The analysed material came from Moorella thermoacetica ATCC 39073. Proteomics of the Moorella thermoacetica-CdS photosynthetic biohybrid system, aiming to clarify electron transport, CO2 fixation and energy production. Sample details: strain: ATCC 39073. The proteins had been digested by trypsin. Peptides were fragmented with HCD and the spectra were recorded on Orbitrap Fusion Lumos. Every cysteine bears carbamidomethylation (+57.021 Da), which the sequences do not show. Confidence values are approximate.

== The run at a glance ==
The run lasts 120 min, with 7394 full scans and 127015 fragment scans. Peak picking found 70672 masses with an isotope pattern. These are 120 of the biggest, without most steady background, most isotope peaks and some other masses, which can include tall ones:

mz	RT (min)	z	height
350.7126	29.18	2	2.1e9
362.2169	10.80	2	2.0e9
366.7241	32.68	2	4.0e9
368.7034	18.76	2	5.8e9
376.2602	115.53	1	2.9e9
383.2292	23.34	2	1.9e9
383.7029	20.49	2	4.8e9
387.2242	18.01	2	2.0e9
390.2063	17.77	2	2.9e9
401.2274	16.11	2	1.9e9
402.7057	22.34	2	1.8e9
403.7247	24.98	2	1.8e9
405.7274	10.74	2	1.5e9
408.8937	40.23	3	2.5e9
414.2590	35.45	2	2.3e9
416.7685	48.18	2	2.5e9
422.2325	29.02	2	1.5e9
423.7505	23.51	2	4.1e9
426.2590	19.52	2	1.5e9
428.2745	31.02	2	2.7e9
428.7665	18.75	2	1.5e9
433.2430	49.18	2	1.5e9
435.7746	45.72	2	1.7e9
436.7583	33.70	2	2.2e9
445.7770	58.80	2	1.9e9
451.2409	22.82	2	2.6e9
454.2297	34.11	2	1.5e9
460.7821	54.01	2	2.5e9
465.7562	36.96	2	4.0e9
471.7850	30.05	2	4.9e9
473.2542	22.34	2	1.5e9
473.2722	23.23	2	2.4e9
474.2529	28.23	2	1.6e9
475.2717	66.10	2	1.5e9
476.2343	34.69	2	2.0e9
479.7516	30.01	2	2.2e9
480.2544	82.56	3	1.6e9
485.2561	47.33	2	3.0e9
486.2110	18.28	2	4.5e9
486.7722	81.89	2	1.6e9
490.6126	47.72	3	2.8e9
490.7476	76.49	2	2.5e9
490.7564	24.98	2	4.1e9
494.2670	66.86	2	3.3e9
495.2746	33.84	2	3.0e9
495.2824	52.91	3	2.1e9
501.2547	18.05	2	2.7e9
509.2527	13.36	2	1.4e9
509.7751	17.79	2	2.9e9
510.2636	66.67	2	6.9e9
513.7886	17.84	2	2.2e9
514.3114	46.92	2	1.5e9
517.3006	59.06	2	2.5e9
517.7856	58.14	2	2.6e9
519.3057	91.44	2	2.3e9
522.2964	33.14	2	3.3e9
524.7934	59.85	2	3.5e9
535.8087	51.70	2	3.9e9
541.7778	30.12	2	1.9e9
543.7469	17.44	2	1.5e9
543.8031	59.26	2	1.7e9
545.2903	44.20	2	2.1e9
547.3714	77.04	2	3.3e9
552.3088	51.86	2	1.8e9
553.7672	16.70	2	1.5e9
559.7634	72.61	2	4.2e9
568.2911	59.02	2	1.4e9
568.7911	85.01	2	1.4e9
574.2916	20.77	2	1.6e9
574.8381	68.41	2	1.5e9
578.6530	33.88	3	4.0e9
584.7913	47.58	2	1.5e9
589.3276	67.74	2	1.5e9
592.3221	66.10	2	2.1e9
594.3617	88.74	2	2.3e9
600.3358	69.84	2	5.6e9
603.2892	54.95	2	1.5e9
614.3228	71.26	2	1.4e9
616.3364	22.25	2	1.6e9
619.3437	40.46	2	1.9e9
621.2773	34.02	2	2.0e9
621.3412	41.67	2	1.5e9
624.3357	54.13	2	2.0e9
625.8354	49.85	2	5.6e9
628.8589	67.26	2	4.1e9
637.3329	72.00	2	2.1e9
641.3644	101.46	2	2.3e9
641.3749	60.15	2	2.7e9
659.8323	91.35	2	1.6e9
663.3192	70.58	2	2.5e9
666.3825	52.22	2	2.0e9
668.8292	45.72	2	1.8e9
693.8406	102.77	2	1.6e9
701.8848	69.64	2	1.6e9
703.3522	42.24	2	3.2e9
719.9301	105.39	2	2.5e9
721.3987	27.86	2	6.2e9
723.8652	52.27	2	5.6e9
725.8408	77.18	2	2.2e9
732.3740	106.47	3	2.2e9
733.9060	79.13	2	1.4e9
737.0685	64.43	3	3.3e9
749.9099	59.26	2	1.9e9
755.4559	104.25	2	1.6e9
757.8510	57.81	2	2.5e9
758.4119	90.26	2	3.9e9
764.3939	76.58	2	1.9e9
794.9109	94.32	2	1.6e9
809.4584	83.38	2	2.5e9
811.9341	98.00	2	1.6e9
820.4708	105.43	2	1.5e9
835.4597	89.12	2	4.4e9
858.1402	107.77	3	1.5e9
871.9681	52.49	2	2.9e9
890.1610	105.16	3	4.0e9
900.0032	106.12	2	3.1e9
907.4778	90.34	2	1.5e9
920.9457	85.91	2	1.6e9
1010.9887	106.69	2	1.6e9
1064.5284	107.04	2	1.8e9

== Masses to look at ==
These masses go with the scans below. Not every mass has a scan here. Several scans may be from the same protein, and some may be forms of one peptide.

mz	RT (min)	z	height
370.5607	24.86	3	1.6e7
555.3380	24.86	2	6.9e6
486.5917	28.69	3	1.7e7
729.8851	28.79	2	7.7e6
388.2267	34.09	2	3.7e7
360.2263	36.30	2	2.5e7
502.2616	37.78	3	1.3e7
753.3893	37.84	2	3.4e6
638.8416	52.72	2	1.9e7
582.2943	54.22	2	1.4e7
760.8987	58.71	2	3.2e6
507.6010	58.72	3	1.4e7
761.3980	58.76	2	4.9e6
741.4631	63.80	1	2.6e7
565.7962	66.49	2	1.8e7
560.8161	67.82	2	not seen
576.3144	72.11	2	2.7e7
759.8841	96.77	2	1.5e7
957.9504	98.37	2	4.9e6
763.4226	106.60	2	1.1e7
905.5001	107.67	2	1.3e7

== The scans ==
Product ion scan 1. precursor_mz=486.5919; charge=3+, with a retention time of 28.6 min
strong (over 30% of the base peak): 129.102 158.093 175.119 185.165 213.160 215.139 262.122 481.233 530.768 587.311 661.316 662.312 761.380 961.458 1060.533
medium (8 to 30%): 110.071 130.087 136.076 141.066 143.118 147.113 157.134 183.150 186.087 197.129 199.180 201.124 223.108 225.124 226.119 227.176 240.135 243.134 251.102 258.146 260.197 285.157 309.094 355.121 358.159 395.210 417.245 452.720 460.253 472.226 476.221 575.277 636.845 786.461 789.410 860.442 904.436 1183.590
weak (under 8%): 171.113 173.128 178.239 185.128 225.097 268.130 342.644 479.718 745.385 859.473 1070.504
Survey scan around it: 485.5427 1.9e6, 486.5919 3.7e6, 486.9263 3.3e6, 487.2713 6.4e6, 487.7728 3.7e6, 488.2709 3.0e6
Annotation: 175.119: y_1; 417.245: y_3; 661.316: y_5; 789.410: y_6; 395.210: y_6 2+; 904.436: y_7; 452.720: y_7 2+; 961.458: y_8; 481.233: y_8 2+; 1060.533: y_9; 530.768: y_9 2+; 587.311: y_10 2+; 636.845: y_11 2+; 186.087: b_2; 285.157: b_3; 472.226: y_8-H2O 2+; 268.130: b_3-NH3; 158.093: a_2; 143.118: internal AV-CO; 171.113: internal AV; 215.139: internal LE-CO; 225.124: internal LE-H2O; 240.135: internal KE-H2O; 243.134: internal LE; 258.146: internal KE; 358.159: internal EDL
Peptide call: NAVIVGDKEDLER, 99%
Protein: tRNA-specific 2-thiouridylase MnmA (mnmA, Q2RHY7)
Probably mixed in: IVVSDVEGR (2+), giving 213.160: b_2; 460.253: y_4; 575.277: y_5; 662.312: y_6; 761.380: y_7; 860.442: y_8

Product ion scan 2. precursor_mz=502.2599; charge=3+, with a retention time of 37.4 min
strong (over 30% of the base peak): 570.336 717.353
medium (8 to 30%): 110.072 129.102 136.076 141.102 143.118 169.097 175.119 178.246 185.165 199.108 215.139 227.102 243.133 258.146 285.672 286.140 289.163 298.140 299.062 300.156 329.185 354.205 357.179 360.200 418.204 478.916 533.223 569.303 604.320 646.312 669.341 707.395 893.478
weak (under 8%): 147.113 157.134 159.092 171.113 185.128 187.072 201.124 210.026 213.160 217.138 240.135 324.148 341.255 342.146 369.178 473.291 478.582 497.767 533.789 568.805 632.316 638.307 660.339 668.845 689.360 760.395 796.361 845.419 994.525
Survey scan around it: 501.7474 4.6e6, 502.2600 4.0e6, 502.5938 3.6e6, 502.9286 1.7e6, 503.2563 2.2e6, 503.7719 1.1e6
Annotation: 175.119: y_1; 289.163: y_3; 360.200: y_4; 570.336: y_6; 285.672: y_6 2+; 707.395: y_7; 354.205: y_7 2+; 893.478: y_8; 994.525: y_9; 497.767: y_9 2+; 568.805: y_11 2+; 604.320: y_12 2+; 668.845: y_13 2+; 478.582: y_14 3+; 169.097: b_2; 298.140: b_3; 369.178: b_4; 141.102: a_2; 157.134: internal LA-CO; 185.128: internal LA; 199.108: internal PE-CO; 227.102: internal PE; 324.148: internal WH; 110.072: H immonium; 159.092: W immonium
Peptide call: APEAAATWHPLAGGR, 99%
Protein: tRNA-specific 2-thiouridylase MnmA (mnmA, Q2RHY7)

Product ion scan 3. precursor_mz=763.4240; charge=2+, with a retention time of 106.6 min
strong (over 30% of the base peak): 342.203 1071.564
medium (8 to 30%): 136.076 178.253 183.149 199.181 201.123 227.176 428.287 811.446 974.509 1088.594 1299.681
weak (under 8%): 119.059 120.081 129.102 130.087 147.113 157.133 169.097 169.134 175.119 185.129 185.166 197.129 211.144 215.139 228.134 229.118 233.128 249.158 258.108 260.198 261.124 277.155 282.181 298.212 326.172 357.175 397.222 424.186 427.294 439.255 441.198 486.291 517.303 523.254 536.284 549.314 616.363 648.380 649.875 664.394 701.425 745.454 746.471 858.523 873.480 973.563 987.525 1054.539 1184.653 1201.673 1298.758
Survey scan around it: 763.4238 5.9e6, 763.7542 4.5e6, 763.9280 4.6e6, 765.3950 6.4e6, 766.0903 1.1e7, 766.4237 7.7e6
Annotation: 175.119: y_1; 549.314: y_4; 648.380: y_5; 811.446: y_6; 974.509: y_7; 1071.564: y_8; 536.284: y_8 2+; 1184.653: y_9; 1299.681: y_10; 227.176: b_2; 342.203: b_3; 1054.539: y_8-NH3; 199.181: a_2; 183.149: internal IP-CO; 201.123: internal LD-CO; 211.144: internal IP; 228.134: internal LN; 229.118: internal LD; 233.128: internal PY-CO; 261.124: internal PY; 326.172: internal DIP; 424.186: internal PYY; 439.255: internal LDIP; 523.254: internal PYYV; 120.081: F immonium; 136.076: Y immonium
Peptide call: ILDIPYYVLNFR, 99%
Protein: tRNA-specific 2-thiouridylase MnmA (mnmA, Q2RHY7)

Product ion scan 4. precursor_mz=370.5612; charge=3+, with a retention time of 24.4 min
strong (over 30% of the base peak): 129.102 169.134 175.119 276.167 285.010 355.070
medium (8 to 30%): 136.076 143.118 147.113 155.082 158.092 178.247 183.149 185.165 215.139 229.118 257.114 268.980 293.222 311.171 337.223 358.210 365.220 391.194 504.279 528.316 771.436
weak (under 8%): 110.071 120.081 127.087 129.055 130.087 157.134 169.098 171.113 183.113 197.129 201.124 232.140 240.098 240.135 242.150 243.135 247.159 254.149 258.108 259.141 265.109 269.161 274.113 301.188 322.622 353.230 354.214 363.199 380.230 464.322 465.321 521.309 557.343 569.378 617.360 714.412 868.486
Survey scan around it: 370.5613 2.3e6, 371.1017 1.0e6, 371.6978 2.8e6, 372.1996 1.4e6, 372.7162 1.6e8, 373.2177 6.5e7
Annotation: 175.119: y_1; 276.167: y_2; 391.194: y_3; 504.279: y_4; 617.360: y_5; 714.412: y_6; 771.436: y_7; 868.486: y_8; 247.159: b_5 2+; 158.092: y_1-NH3; 259.141: y_2-NH3; 365.220: internal PGPI; 380.230: internal KPGP
Peptide call: IKPGPILDTR, 99%
Protein: tRNA-specific 2-thiouridylase MnmA (mnmA, Q2RHY7)

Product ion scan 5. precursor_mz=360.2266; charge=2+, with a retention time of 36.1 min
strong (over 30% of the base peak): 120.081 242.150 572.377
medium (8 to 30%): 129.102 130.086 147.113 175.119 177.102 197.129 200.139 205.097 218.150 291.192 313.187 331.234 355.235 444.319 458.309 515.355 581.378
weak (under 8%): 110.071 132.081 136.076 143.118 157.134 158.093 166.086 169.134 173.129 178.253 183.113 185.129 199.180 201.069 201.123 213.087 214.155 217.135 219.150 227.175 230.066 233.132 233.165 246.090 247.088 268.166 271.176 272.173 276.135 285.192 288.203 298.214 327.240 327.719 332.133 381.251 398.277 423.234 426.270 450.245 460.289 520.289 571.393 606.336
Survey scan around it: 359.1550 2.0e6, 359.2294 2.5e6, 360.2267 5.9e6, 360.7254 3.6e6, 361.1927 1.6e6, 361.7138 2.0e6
Annotation: 147.113: y_1; 218.150: y_2; 331.234: y_3; 444.319: y_4; 515.355: y_5; 572.377: y_6; 205.097: b_2; 276.135: b_3; 129.102: y_1-H2O; 130.086: y_1-NH3; 200.139: y_2-H2O; 201.123: y_2-NH3; 177.102: a_2; 157.134: internal AL-CO; 185.129: internal AL; 199.180: internal LL-CO; 227.175: internal LL; 242.150: internal GAL; 298.214: internal ALL; 355.235: internal GALL; 120.081: F immonium
Peptide call: FGALLAK, 99%
Protein: tRNA-specific 2-thiouridylase MnmA (mnmA, Q2RHY7)

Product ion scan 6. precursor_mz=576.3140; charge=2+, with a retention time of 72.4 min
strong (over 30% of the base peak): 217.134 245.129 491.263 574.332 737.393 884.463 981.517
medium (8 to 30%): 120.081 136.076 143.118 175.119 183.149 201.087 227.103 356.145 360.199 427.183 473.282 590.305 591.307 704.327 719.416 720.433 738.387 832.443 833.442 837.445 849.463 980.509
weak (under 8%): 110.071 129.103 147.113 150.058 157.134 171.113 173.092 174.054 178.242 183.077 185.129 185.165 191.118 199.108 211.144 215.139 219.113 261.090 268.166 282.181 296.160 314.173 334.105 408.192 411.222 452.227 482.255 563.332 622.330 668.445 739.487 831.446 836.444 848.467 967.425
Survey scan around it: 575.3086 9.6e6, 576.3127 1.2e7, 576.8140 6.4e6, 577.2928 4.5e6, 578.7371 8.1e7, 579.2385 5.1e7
Annotation: 175.119: y_1; 360.199: y_3; 473.282: y_4; 574.332: y_5; 737.393: y_6; 884.463: y_7; 981.517: y_8; 491.263: y_8 2+; 171.113: b_2; 268.166: b_3; 482.255: y_8-H2O 2+; 831.446: b_8-H2O; 143.118: a_2; 183.149: internal LP-CO; 211.144: internal LP; 215.139: internal TI; 217.134: internal PF-CO; 245.129: internal PF; 408.192: internal PFY; 120.081: F immonium; 136.076: Y immonium
Peptide call: GLPFYTIGQR, 99%
Protein: tRNA-specific 2-thiouridylase MnmA (mnmA, Q2RHY7)

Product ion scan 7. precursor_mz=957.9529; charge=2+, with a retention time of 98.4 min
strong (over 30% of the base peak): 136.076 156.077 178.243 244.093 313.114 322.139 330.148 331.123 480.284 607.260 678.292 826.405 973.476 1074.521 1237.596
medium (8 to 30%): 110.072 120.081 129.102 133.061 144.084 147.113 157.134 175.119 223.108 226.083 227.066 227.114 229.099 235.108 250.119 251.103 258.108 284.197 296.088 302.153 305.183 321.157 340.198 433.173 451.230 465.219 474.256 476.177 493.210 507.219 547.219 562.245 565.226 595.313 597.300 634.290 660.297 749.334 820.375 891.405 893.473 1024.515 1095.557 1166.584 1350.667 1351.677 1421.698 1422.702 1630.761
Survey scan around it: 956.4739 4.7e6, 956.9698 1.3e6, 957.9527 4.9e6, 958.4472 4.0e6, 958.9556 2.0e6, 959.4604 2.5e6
Annotation: 156.077: y_1; 227.114: y_2; 340.198: y_3; 597.300: y_5; 826.405: y_7; 973.476: y_8; 1074.521: y_9; 1237.596: y_10; 1350.667: y_11; 1421.698: y_12; 244.093: b_2; 331.123: b_3; 565.226: b_5; 451.230: y_4-NH3; 226.083: b_2-H2O; 227.066: b_2-NH3; 313.114: b_3-H2O; 476.177: b_4-H2O; 547.219: b_5-H2O; 660.297: b_6-H2O; 223.108: internal SY-CO; 235.108: internal YA; 251.103: internal SY; 258.108: internal QE; 322.139: internal SYA; 110.072: H immonium; 120.081: F immonium; 136.076: Y immonium; 1351.677: y_11 M+1
Peptide call: DQSYALYTFTQEQLAH, 99%
Protein: tRNA-specific 2-thiouridylase MnmA (mnmA, Q2RHY7)

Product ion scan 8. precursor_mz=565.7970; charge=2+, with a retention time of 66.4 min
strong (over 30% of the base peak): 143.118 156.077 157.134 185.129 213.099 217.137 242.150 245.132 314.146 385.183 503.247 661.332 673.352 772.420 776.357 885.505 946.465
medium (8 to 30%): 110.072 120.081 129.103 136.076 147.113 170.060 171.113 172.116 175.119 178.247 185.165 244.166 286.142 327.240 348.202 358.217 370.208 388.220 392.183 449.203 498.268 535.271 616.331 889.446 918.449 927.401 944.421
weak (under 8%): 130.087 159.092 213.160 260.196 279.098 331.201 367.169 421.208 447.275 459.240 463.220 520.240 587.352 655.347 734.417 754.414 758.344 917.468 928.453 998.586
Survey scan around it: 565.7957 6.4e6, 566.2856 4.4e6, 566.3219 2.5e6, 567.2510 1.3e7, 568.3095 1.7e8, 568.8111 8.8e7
Annotation: 156.077: y_1; 213.099: y_2; 314.146: y_3; 385.183: y_4; 498.268: y_5; 661.332: y_6; 776.357: y_7; 889.446: y_8; 946.465: y_9; 185.129: b_2; 242.150: b_3; 367.169: y_4-H2O; 758.344: y_7-H2O; 928.453: y_9-H2O; 157.134: a_2; 143.118: internal LG-CO; 171.113: internal LG; 279.098: internal DY; 286.142: internal GID; 392.183: internal IDY; 449.203: internal GIDY; 463.220: internal DYIA; 110.072: H immonium; 136.076: Y immonium
Peptide call: ALGIDYIATGH, 99%
Protein: tRNA-specific 2-thiouridylase MnmA (mnmA, Q2RHY7)

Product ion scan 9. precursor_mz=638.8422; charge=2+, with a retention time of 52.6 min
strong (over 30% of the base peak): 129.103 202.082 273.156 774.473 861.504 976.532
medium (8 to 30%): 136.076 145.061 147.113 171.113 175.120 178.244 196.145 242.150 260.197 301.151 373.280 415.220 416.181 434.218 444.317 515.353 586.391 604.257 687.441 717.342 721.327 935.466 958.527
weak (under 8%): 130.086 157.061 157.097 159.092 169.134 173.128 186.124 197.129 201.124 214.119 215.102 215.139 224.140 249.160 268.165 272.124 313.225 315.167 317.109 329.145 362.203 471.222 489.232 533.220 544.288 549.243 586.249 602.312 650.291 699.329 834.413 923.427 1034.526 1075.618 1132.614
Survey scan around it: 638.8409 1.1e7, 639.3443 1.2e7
Annotation: 147.113: y_1; 260.197: y_2; 373.280: y_3; 444.317: y_4; 515.353: y_5; 586.391: y_6; 687.441: y_7; 774.473: y_8; 861.504: y_9; 976.532: y_10; 1132.614: y_12; 145.061: b_2; 202.082: b_3; 301.151: b_4; 416.181: b_5; 129.103: y_1-H2O; 130.086: y_1-NH3; 958.527: y_10-H2O; 273.156: a_4; 157.097: internal GV; 214.119: internal GGV; 215.102: internal VD; 272.124: internal GVD; 315.167: internal TAAA; 329.145: internal GGVD
Peptide call: SGGVDSSTAAALLK, 99%
Protein: tRNA-specific 2-thiouridylase MnmA (mnmA, Q2RHY7)

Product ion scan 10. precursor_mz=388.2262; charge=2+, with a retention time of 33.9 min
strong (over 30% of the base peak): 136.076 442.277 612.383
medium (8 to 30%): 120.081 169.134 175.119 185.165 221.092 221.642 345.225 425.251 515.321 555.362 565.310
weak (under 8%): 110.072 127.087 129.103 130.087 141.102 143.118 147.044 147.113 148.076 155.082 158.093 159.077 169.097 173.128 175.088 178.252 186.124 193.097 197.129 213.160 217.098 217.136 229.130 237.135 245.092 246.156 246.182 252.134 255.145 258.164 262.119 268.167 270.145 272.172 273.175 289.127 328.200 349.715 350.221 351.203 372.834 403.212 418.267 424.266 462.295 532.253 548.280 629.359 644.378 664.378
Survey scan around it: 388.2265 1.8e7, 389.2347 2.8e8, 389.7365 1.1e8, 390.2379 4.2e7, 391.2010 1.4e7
Annotation: 175.119: y_1; 246.156: y_2; 345.225: y_3; 442.277: y_4; 221.642: y_4 2+; 555.362: y_5; 612.383: y_6; 221.092: b_2; 158.093: y_1-NH3; 229.130: y_2-NH3; 328.200: y_3-NH3; 424.266: y_4-H2O; 425.251: y_4-NH3; 193.097: a_2; 169.134: internal PV-CO; 197.129: internal PV; 268.167: internal GLP; 136.076: Y immonium
Peptide call: YGLPVAR, 99%
Protein: tRNA-specific 2-thiouridylase MnmA (mnmA, Q2RHY7)

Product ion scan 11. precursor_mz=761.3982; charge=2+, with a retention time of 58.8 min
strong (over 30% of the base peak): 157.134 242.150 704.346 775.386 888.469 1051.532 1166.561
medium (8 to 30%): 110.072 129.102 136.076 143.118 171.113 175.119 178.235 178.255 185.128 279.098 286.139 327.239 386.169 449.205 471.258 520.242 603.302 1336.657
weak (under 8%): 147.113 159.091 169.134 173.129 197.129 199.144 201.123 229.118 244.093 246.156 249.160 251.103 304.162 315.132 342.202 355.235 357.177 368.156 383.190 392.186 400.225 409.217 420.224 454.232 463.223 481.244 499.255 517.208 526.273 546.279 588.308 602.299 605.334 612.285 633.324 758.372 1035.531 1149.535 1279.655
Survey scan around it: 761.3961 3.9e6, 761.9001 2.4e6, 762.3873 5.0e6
Annotation: 175.119: y_1; 246.156: y_2; 409.217: y_3; 546.279: y_4; 603.302: y_5; 704.346: y_6; 775.386: y_7; 888.469: y_8; 1051.532: y_9; 526.273: y_9 2+; 1166.561: y_10; 1279.655: y_11; 1336.657: y_12; 185.128: b_2; 242.150: b_3; 355.235: b_4; 633.324: b_6; 1149.535: y_10-NH3; 157.134: a_2; 327.239: a_4; 143.118: internal LG-CO; 171.113: internal LG; 201.123: internal ID-CO; 229.118: internal ID; 251.103: internal DY-CO; 279.098: internal DY; 286.139: internal GID; 449.205: internal GIDY; 110.072: H immonium; 136.076: Y immonium
Peptide call: ALGIDYIATGHYAR at M+1, 99%
Protein: tRNA-specific 2-thiouridylase MnmA (mnmA, Q2RHY7)

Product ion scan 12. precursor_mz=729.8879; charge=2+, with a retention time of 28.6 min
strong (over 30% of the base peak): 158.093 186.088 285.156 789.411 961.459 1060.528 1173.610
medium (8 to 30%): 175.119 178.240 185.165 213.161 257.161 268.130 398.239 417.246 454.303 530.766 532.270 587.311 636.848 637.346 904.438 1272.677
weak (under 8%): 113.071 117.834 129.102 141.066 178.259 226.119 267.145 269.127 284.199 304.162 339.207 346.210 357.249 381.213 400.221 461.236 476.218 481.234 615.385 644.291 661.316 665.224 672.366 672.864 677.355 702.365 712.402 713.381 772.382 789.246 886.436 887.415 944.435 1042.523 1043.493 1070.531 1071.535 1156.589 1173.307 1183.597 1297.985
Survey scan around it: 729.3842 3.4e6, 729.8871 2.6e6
Annotation: 175.119: y_1; 304.162: y_2; 417.246: y_3; 532.270: y_4; 661.316: y_5; 789.411: y_6; 904.438: y_7; 961.459: y_8; 481.234: y_8 2+; 1060.528: y_9; 530.766: y_9 2+; 1173.610: y_10; 587.311: y_10 2+; 1272.677: y_11; 636.848: y_11 2+; 672.366: y_12 2+; 186.088: b_2; 285.156: b_3; 398.239: b_4; 400.221: y_3-NH3; 644.291: y_5-NH3; 772.382: y_6-NH3; 887.415: y_7-NH3; 944.435: y_8-NH3; 1042.523: y_9-H2O; 1043.493: y_9-NH3; 1156.589: y_10-NH3; 267.145: b_3-H2O; 268.130: b_3-NH3; 381.213: b_4-NH3; 158.093: a_2; 257.161: a_3; 185.165: internal VI-CO; 213.161: internal VI; 284.199: internal AVI; 637.346: y_11 2+ M+1; 672.864: y_12 2+ M+1
Peptide call: NAVIVGDKEDLER at M+1, 99%
Protein: tRNA-specific 2-thiouridylase MnmA (mnmA, Q2RHY7)

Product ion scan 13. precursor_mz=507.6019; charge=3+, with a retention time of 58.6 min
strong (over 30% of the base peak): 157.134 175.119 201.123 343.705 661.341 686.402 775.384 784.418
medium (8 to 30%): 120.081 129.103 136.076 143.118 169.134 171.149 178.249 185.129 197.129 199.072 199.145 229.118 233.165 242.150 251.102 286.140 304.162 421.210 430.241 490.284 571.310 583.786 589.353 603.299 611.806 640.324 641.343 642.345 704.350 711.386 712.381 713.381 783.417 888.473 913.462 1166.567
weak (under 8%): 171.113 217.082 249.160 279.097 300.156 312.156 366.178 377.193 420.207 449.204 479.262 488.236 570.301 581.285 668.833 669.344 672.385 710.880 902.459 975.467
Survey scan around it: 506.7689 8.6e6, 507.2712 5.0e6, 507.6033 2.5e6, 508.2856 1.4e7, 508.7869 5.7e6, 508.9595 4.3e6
Compared with scan 8, this peptide measures about 390.20 Da heavier. Shared peaks include that scan's b_2 and b_3. Shifted by that mass: that scan's y_2 to 603.299 (y_5 here), y_3 to 704.350 (y_6 here), y_4 to 775.384 (y_7 here), y_5 to 888.473 (y_8 here), y_7 to 1166.567 (y_10 here).
Annotation: 175.119: y_1; 603.299: y_5; 704.350: y_6; 775.384: y_7; 888.473: y_8; 1166.567: y_10; 583.786: y_10 2+; 640.324: y_11 2+; 668.833: y_12 2+; 185.129: b_2; 242.150: b_3; 157.134: a_2; 286.140: internal GID; 449.204: internal GIDY; 136.076: Y immonium
Peptide call: ALGIDYIATGHYAR, 99%
Protein: tRNA-specific 2-thiouridylase MnmA (mnmA, Q2RHY7)
Probably mixed in: VEAAAFFTR (2+), giving 229.118: b_2; 300.156: b_3; 570.301: y_4; 641.343: y_5; 712.381: y_6; 783.417: y_7

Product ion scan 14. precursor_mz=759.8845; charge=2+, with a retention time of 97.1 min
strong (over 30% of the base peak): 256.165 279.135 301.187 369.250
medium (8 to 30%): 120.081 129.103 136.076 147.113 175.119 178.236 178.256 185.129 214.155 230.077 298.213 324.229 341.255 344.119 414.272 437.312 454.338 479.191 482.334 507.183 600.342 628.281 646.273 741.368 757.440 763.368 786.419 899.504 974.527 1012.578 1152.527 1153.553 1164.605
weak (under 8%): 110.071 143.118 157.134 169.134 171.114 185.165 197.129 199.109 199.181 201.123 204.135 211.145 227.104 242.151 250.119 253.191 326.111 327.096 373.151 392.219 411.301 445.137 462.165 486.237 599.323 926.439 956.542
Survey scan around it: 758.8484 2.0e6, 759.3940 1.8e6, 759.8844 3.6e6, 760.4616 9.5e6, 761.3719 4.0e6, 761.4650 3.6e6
Annotation: 147.113: y_1; 204.135: y_2; 301.187: y_3; 414.272: y_4; 600.342: y_6; 786.419: y_7; 899.504: y_8; 1012.578: y_9; 230.077: b_2; 344.119: b_3; 507.183: b_4; 129.103: y_1-H2O; 326.111: b_3-H2O; 327.096: b_3-NH3; 479.191: a_4; 373.151: internal WGE; 486.237: internal LWGE; 136.076: Y immonium
Peptide call: DNNYILWGELPGK, 99%
Protein: tRNA-specific 2-thiouridylase MnmA (mnmA, Q2RHY7)

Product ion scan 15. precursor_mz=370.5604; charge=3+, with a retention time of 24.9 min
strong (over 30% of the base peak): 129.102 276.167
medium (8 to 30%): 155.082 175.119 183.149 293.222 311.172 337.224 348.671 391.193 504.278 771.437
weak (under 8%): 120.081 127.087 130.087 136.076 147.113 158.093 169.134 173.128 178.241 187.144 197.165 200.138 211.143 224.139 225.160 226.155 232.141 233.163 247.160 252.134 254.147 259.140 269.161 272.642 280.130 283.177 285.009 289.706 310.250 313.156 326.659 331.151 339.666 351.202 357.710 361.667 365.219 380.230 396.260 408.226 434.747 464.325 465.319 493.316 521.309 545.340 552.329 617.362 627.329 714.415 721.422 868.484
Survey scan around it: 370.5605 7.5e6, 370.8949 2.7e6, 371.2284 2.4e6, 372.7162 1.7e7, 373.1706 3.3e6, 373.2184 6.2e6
The same precursor as scan 4 and at about the same time. Recurring here: that scan's y_1, y_2, y_3, y_4, y_5, y_6, y_7 and y_8.
Annotation: 175.119: y_1; 276.167: y_2; 391.193: y_3; 504.278: y_4; 617.362: y_5; 714.415: y_6; 357.710: y_6 2+; 771.437: y_7; 868.484: y_8; 434.747: y_8 2+; 396.260: b_4; 493.316: b_5; 247.160: b_5 2+; 158.093: y_1-NH3; 259.140: y_2-NH3; 225.160: b_2-NH3; 465.319: a_5; 127.087: internal PG-CO; 155.082: internal PG; 183.149: internal PI-CO; 211.143: internal PI; 226.155: internal KP; 252.134: internal PGP; 283.177: internal KPG; 365.219: internal PGPI; 380.230: internal KPGP
Peptide call: IKPGPILDTR, 99%
Protein: tRNA-specific 2-thiouridylase MnmA (mnmA, Q2RHY7)

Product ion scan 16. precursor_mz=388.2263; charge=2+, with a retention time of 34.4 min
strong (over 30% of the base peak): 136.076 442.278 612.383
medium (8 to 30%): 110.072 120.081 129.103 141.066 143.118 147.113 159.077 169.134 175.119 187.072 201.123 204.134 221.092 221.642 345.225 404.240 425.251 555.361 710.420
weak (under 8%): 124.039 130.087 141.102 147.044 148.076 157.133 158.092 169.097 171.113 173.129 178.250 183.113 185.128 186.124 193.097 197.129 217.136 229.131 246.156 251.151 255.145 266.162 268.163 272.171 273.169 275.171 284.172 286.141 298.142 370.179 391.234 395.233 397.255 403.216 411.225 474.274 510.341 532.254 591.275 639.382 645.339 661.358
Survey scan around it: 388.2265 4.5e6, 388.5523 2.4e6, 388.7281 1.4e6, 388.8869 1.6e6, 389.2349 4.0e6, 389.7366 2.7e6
The same precursor as scan 10. Recurring here: scan 10's b_2, y_1, y_2, y_3, y_4, y_4 2+, y_5 and y_6.
Annotation: 175.119: y_1; 246.156: y_2; 345.225: y_3; 442.278: y_4; 221.642: y_4 2+; 555.361: y_5; 612.383: y_6; 221.092: b_2; 158.092: y_1-NH3; 229.131: y_2-NH3; 425.251: y_4-NH3; 193.097: a_2; 143.118: internal GL-CO; 169.134: internal PV-CO; 171.113: internal GL; 197.129: internal PV; 268.163: internal GLP; 136.076: Y immonium
Peptide call: YGLPVAR, 99%
Protein: tRNA-specific 2-thiouridylase MnmA (mnmA, Q2RHY7)
Probably mixed in: GEVAPAELLHK (3+), giving 147.113: y_1; 187.072: b_2; 284.172: y_2; 286.141: b_3; 397.255: y_3; 510.341: y_4; 639.382: y_5; 710.420: y_6

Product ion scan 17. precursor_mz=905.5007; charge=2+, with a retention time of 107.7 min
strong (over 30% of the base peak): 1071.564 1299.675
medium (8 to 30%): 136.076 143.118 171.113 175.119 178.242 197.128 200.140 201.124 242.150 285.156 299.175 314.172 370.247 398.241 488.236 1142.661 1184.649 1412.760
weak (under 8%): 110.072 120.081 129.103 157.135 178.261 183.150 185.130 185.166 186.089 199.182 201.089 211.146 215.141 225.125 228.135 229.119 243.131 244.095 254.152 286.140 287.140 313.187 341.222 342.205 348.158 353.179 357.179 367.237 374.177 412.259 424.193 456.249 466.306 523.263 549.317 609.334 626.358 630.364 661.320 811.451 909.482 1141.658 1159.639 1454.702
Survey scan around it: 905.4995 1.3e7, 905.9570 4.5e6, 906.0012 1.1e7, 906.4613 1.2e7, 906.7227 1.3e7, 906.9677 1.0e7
Compared with scan 3, this peptide measures about 284.15 Da heavier. Recurring here: scan 3's y_1, y_4, y_6, y_8, y_9 and y_10. Shifted by that mass: that scan's b_3 to 626.358 (b_6 here).
Annotation: 175.119: y_1; 549.317: y_4; 811.451: y_6; 1071.564: y_8; 1184.649: y_9; 1299.675: y_10; 1412.760: y_11; 171.113: b_2; 285.156: b_3; 398.241: b_4; 626.358: b_6; 143.118: a_2; 370.247: a_4; 183.150: internal IP-CO; 186.089: internal AN; 200.140: internal NI-CO; 201.124: internal LD-CO; 211.146: internal IP; 228.135: internal NI; 229.119: internal LD; 342.205: internal ILD; 412.259: internal ANIL; 456.249: internal NILD; 120.081: F immonium; 136.076: Y immonium
Peptide call: VANILDIPYYVLNFR, 99%
Protein: tRNA-specific 2-thiouridylase MnmA (mnmA, Q2RHY7)

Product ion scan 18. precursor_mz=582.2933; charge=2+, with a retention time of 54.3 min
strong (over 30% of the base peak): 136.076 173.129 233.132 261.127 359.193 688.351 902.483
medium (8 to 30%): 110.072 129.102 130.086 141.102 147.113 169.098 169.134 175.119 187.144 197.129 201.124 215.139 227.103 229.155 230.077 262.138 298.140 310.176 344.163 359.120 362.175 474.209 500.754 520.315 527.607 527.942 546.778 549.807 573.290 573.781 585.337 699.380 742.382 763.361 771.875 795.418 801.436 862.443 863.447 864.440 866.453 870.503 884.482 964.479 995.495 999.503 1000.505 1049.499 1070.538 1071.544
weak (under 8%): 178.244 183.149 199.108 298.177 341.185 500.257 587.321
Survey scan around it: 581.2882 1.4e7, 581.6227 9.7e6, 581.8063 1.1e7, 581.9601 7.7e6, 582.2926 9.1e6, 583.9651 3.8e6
Compared with scan 2, the neutral mass is about 341.19 Da lighter. The peaks in common include that scan's b_2 and b_3. Moved by the same mass: scan 2's y_6 to 229.155 (y_2 here).
Annotation: 229.155: y_2; 795.418: y_7; 866.453: y_8; 995.495: y_9; 546.778: y_10 2+; 169.098: b_2; 298.140: b_3; 141.102: a_2; 573.290: precursor-H2O 2+; 573.781: precursor-NH3 2+; 110.072: H immonium
Peptide call: APEAAATWHPL, 65%
Protein: tRNA-specific 2-thiouridylase MnmA (mnmA, Q2RHY7), if the peptide is right

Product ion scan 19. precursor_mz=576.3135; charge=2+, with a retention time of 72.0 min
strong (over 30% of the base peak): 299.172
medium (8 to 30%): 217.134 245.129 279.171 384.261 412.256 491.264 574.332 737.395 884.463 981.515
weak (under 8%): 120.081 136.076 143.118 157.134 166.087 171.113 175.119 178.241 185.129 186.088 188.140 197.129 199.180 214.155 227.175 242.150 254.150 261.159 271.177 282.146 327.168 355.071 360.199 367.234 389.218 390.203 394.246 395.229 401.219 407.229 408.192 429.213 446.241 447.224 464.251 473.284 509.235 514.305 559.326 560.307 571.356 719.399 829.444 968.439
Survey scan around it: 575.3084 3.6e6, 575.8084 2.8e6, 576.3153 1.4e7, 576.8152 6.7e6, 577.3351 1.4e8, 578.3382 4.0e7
Same precursor as scan 6 and at about the same time. Shared peaks include scan 6's y_1, y_3, y_4, y_5, y_6, y_7, y_8 and y_8 2+.
Annotation: 175.119: y_1; 360.199: y_3; 473.284: y_4; 574.332: y_5; 737.395: y_6; 884.463: y_7; 981.515: y_8; 491.264: y_8 2+; 171.113: b_2; 143.118: a_2; 299.172: internal IGQ; 408.192: internal PFY; 120.081: F immonium; 136.076: Y immonium
Peptide call: GLPFYTIGQR, 99%
Protein: tRNA-specific 2-thiouridylase MnmA (mnmA, Q2RHY7)

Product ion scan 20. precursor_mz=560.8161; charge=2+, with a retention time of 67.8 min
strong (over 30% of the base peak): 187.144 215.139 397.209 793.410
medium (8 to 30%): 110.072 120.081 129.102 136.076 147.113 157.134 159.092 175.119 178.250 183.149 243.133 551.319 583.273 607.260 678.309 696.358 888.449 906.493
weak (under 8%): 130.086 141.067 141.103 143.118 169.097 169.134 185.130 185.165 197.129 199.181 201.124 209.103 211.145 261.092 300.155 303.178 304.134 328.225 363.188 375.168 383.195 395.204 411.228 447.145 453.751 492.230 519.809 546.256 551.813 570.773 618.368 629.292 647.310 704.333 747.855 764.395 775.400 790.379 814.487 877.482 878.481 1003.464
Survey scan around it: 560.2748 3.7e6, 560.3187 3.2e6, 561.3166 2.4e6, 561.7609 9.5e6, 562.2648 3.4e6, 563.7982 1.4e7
Annotation: 147.113: y_1; 411.228: y_3; 583.273: y_5; 696.358: y_6; 793.410: y_7; 397.209: y_7 2+; 906.493: y_8; 453.751: y_8 2+; 215.139: b_2; 328.225: b_3; 129.102: y_1-H2O; 130.086: y_1-NH3; 775.400: y_7-H2O; 197.129: b_2-H2O; 187.144: a_2; 551.813: precursor-H2O 2+; 183.149: internal LP-CO; 211.145: internal LP; 383.195: internal PLGD; 546.256: internal PLGDY; 136.076: Y immonium
Peptide call: TLLPLGDYTK, 99%
Protein: tRNA-specific 2-thiouridylase MnmA (mnmA, Q2RHY7)

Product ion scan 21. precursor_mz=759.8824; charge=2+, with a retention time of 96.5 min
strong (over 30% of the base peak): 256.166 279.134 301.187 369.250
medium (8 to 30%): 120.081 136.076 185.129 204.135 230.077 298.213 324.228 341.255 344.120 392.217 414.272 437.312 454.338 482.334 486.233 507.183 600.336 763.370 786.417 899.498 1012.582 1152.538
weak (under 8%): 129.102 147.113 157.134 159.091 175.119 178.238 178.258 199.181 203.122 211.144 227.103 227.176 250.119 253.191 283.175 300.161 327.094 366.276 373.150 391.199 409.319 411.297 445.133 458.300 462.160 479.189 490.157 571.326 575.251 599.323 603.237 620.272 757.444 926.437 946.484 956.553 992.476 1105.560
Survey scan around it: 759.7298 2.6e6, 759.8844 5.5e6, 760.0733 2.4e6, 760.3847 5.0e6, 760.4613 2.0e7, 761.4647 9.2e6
The same precursor as scan 14. The peaks in common include that scan's y_1, y_2, y_3, y_4, y_6, y_7, y_8 and y_9.
Annotation: 147.113: y_1; 204.135: y_2; 301.187: y_3; 414.272: y_4; 600.336: y_6; 786.417: y_7; 899.498: y_8; 1012.582: y_9; 230.077: b_2; 344.120: b_3; 507.183: b_4; 620.272: b_5; 129.102: y_1-H2O; 283.175: y_3-H2O; 327.094: b_3-NH3; 490.157: b_4-NH3; 603.237: b_5-NH3; 479.189: a_4; 373.150: internal WGE; 391.199: internal NYI; 486.233: internal LWGE; 136.076: Y immonium; 159.091: W immonium
Peptide call: DNNYILWGELPGK, 99%
Protein: tRNA-specific 2-thiouridylase MnmA (mnmA, Q2RHY7)

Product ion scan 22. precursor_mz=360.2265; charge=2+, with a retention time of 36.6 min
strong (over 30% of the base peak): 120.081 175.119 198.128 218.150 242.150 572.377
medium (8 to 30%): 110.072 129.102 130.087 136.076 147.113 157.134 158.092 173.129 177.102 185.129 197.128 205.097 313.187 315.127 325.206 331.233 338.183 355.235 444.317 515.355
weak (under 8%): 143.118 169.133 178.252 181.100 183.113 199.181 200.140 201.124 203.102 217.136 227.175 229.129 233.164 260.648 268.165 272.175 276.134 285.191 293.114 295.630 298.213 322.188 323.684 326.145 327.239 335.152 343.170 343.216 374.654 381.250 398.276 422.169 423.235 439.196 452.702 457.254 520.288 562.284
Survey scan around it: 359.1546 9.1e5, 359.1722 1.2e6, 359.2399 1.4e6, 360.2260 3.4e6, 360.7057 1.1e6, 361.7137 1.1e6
The same precursor as scan 5. Shared peaks include scan 5's b_2, b_3, y_1, y_2, y_3, y_4, y_5 and y_6.
Annotation: 147.113: y_1; 218.150: y_2; 331.233: y_3; 444.317: y_4; 515.355: y_5; 572.377: y_6; 205.097: b_2; 276.134: b_3; 129.102: y_1-H2O; 130.087: y_1-NH3; 200.140: y_2-H2O; 201.124: y_2-NH3; 177.102: a_2; 242.150: internal GAL; 298.213: internal ALL; 355.235: internal GALL; 120.081: F immonium
Peptide call: FGALLAK, 99%
Protein: tRNA-specific 2-thiouridylase MnmA (mnmA, Q2RHY7)

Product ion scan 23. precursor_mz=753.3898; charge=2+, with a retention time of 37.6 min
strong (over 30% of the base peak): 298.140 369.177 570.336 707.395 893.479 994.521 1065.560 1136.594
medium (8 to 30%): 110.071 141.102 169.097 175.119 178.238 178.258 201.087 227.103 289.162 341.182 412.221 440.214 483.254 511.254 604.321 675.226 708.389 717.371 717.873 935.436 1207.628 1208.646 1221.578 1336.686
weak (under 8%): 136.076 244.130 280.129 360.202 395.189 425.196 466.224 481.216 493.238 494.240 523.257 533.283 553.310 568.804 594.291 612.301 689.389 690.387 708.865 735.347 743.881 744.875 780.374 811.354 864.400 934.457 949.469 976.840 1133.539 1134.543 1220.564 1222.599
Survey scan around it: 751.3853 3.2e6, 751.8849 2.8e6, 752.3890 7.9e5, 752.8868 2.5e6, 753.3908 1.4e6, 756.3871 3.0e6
Annotation: 175.119: y_1; 289.162: y_3; 360.202: y_4; 570.336: y_6; 707.395: y_7; 893.479: y_8; 994.521: y_9; 1065.560: y_10; 533.283: y_10 2+; 1136.594: y_11; 568.804: y_11 2+; 1207.628: y_12; 604.321: y_12 2+; 1336.686: y_13; 717.371: y_14 2+; 169.097: b_2; 298.140: b_3; 369.177: b_4; 440.214: b_5; 511.254: b_6; 612.301: b_7; 935.436: b_9; 553.310: y_6-NH3; 280.129: b_3-H2O; 493.238: b_6-H2O; 594.291: b_7-H2O; 780.374: b_8-H2O; 141.102: a_2; 341.182: a_4; 412.221: a_5; 483.254: a_6; 743.881: precursor-H2O 2+; 201.087: internal EA; 227.103: internal PE; 244.130: internal AAT; 425.196: internal TWH; 110.071: H immonium; 717.873: y_14 2+ M+1
Peptide call: APEAAATWHPLAGGR at M+1, 99%
Protein: tRNA-specific 2-thiouridylase MnmA (mnmA, Q2RHY7)

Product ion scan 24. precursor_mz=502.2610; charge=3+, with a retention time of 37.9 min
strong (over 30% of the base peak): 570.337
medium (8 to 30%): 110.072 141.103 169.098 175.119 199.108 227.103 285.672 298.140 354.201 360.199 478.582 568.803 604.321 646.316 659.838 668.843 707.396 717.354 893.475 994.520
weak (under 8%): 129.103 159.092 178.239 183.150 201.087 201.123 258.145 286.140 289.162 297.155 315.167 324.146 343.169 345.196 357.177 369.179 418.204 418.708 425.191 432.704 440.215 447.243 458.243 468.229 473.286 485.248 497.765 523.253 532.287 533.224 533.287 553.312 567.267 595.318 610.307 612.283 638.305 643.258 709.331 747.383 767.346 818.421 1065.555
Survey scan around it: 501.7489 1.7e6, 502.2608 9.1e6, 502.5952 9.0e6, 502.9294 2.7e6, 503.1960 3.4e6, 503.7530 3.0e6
The same precursor as scan 2 and at about the same time. Recurring here: that scan's y_7 2+, y_8, y_9, y_9 2+, y_11 2+, y_12 2+, y_13 2+ and y_14 3+.
Annotation: 175.119: y_1; 289.162: y_3; 360.199: y_4; 473.286: y_5; 570.337: y_6; 285.672: y_6 2+; 707.396: y_7; 354.201: y_7 2+; 893.475: y_8; 447.243: y_8 2+; 994.520: y_9; 497.765: y_9 2+; 1065.555: y_10; 533.287: y_10 2+; 568.803: y_11 2+; 604.321: y_12 2+; 668.843: y_13 2+; 478.582: y_14 3+; 169.098: b_2; 298.140: b_3; 369.179: b_4; 440.215: b_5; 343.169: y_4-NH3; 553.312: y_6-NH3; 595.318: y_12-H2O 2+; 659.838: y_13-H2O 2+; 141.103: a_2; 199.108: internal PE-CO; 201.087: internal EA; 227.103: internal PE; 315.167: internal AAAT; 324.146: internal WH; 425.191: internal TWH; 110.072: H immonium; 159.092: W immonium
Peptide call: APEAAATWHPLAGGR, 99%
Protein: tRNA-specific 2-thiouridylase MnmA (mnmA, Q2RHY7)

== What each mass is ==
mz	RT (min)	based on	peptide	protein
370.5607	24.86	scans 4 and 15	IKPGPILDTR	mnmA
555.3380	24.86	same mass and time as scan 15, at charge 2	IKPGPILDTR	mnmA
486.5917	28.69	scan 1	NAVIVGDKEDLER	mnmA
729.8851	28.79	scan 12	NAVIVGDKEDLER at M+1	mnmA
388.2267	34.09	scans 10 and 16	YGLPVAR	mnmA
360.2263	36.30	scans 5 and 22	FGALLAK	mnmA
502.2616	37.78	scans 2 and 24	APEAAATWHPLAGGR	mnmA
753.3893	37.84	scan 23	APEAAATWHPLAGGR at M+1	mnmA
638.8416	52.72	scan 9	SGGVDSSTAAALLK	mnmA
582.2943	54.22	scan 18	APEAAATWHPL (uncertain)	mnmA, if the peptide is right
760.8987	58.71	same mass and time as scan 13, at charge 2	ALGIDYIATGHYAR	mnmA
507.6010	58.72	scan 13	ALGIDYIATGHYAR	mnmA
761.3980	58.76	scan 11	ALGIDYIATGHYAR at M+1	mnmA
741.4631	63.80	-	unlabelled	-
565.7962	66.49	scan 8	ALGIDYIATGH	mnmA
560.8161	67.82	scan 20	TLLPLGDYTK	mnmA
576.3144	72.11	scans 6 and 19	GLPFYTIGQR	mnmA
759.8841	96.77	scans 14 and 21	DNNYILWGELPGK	mnmA
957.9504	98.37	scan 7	DQSYALYTFTQEQLAH	mnmA
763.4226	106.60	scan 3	ILDIPYYVLNFR	mnmA
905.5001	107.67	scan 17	VANILDIPYYVLNFR	mnmA

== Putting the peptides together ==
- Scans 1, 2, 3, 4, 5, 6, 7, 8, 9, 10, 11, 12, 13, 14, 15, 16, 17, 19, 20, 21, 22, 23 and 24: 14 peptides of tRNA-specific 2-thiouridylase MnmA (mnmA, Q2RHY7). These scans cover residues 5-18, 57-71, 104-110, 113-126, 147-172, 182-188, 215-224, 233-242, 263-275, 282-294 and 305-319 of its 357 residues. Scan 18 may belong here too.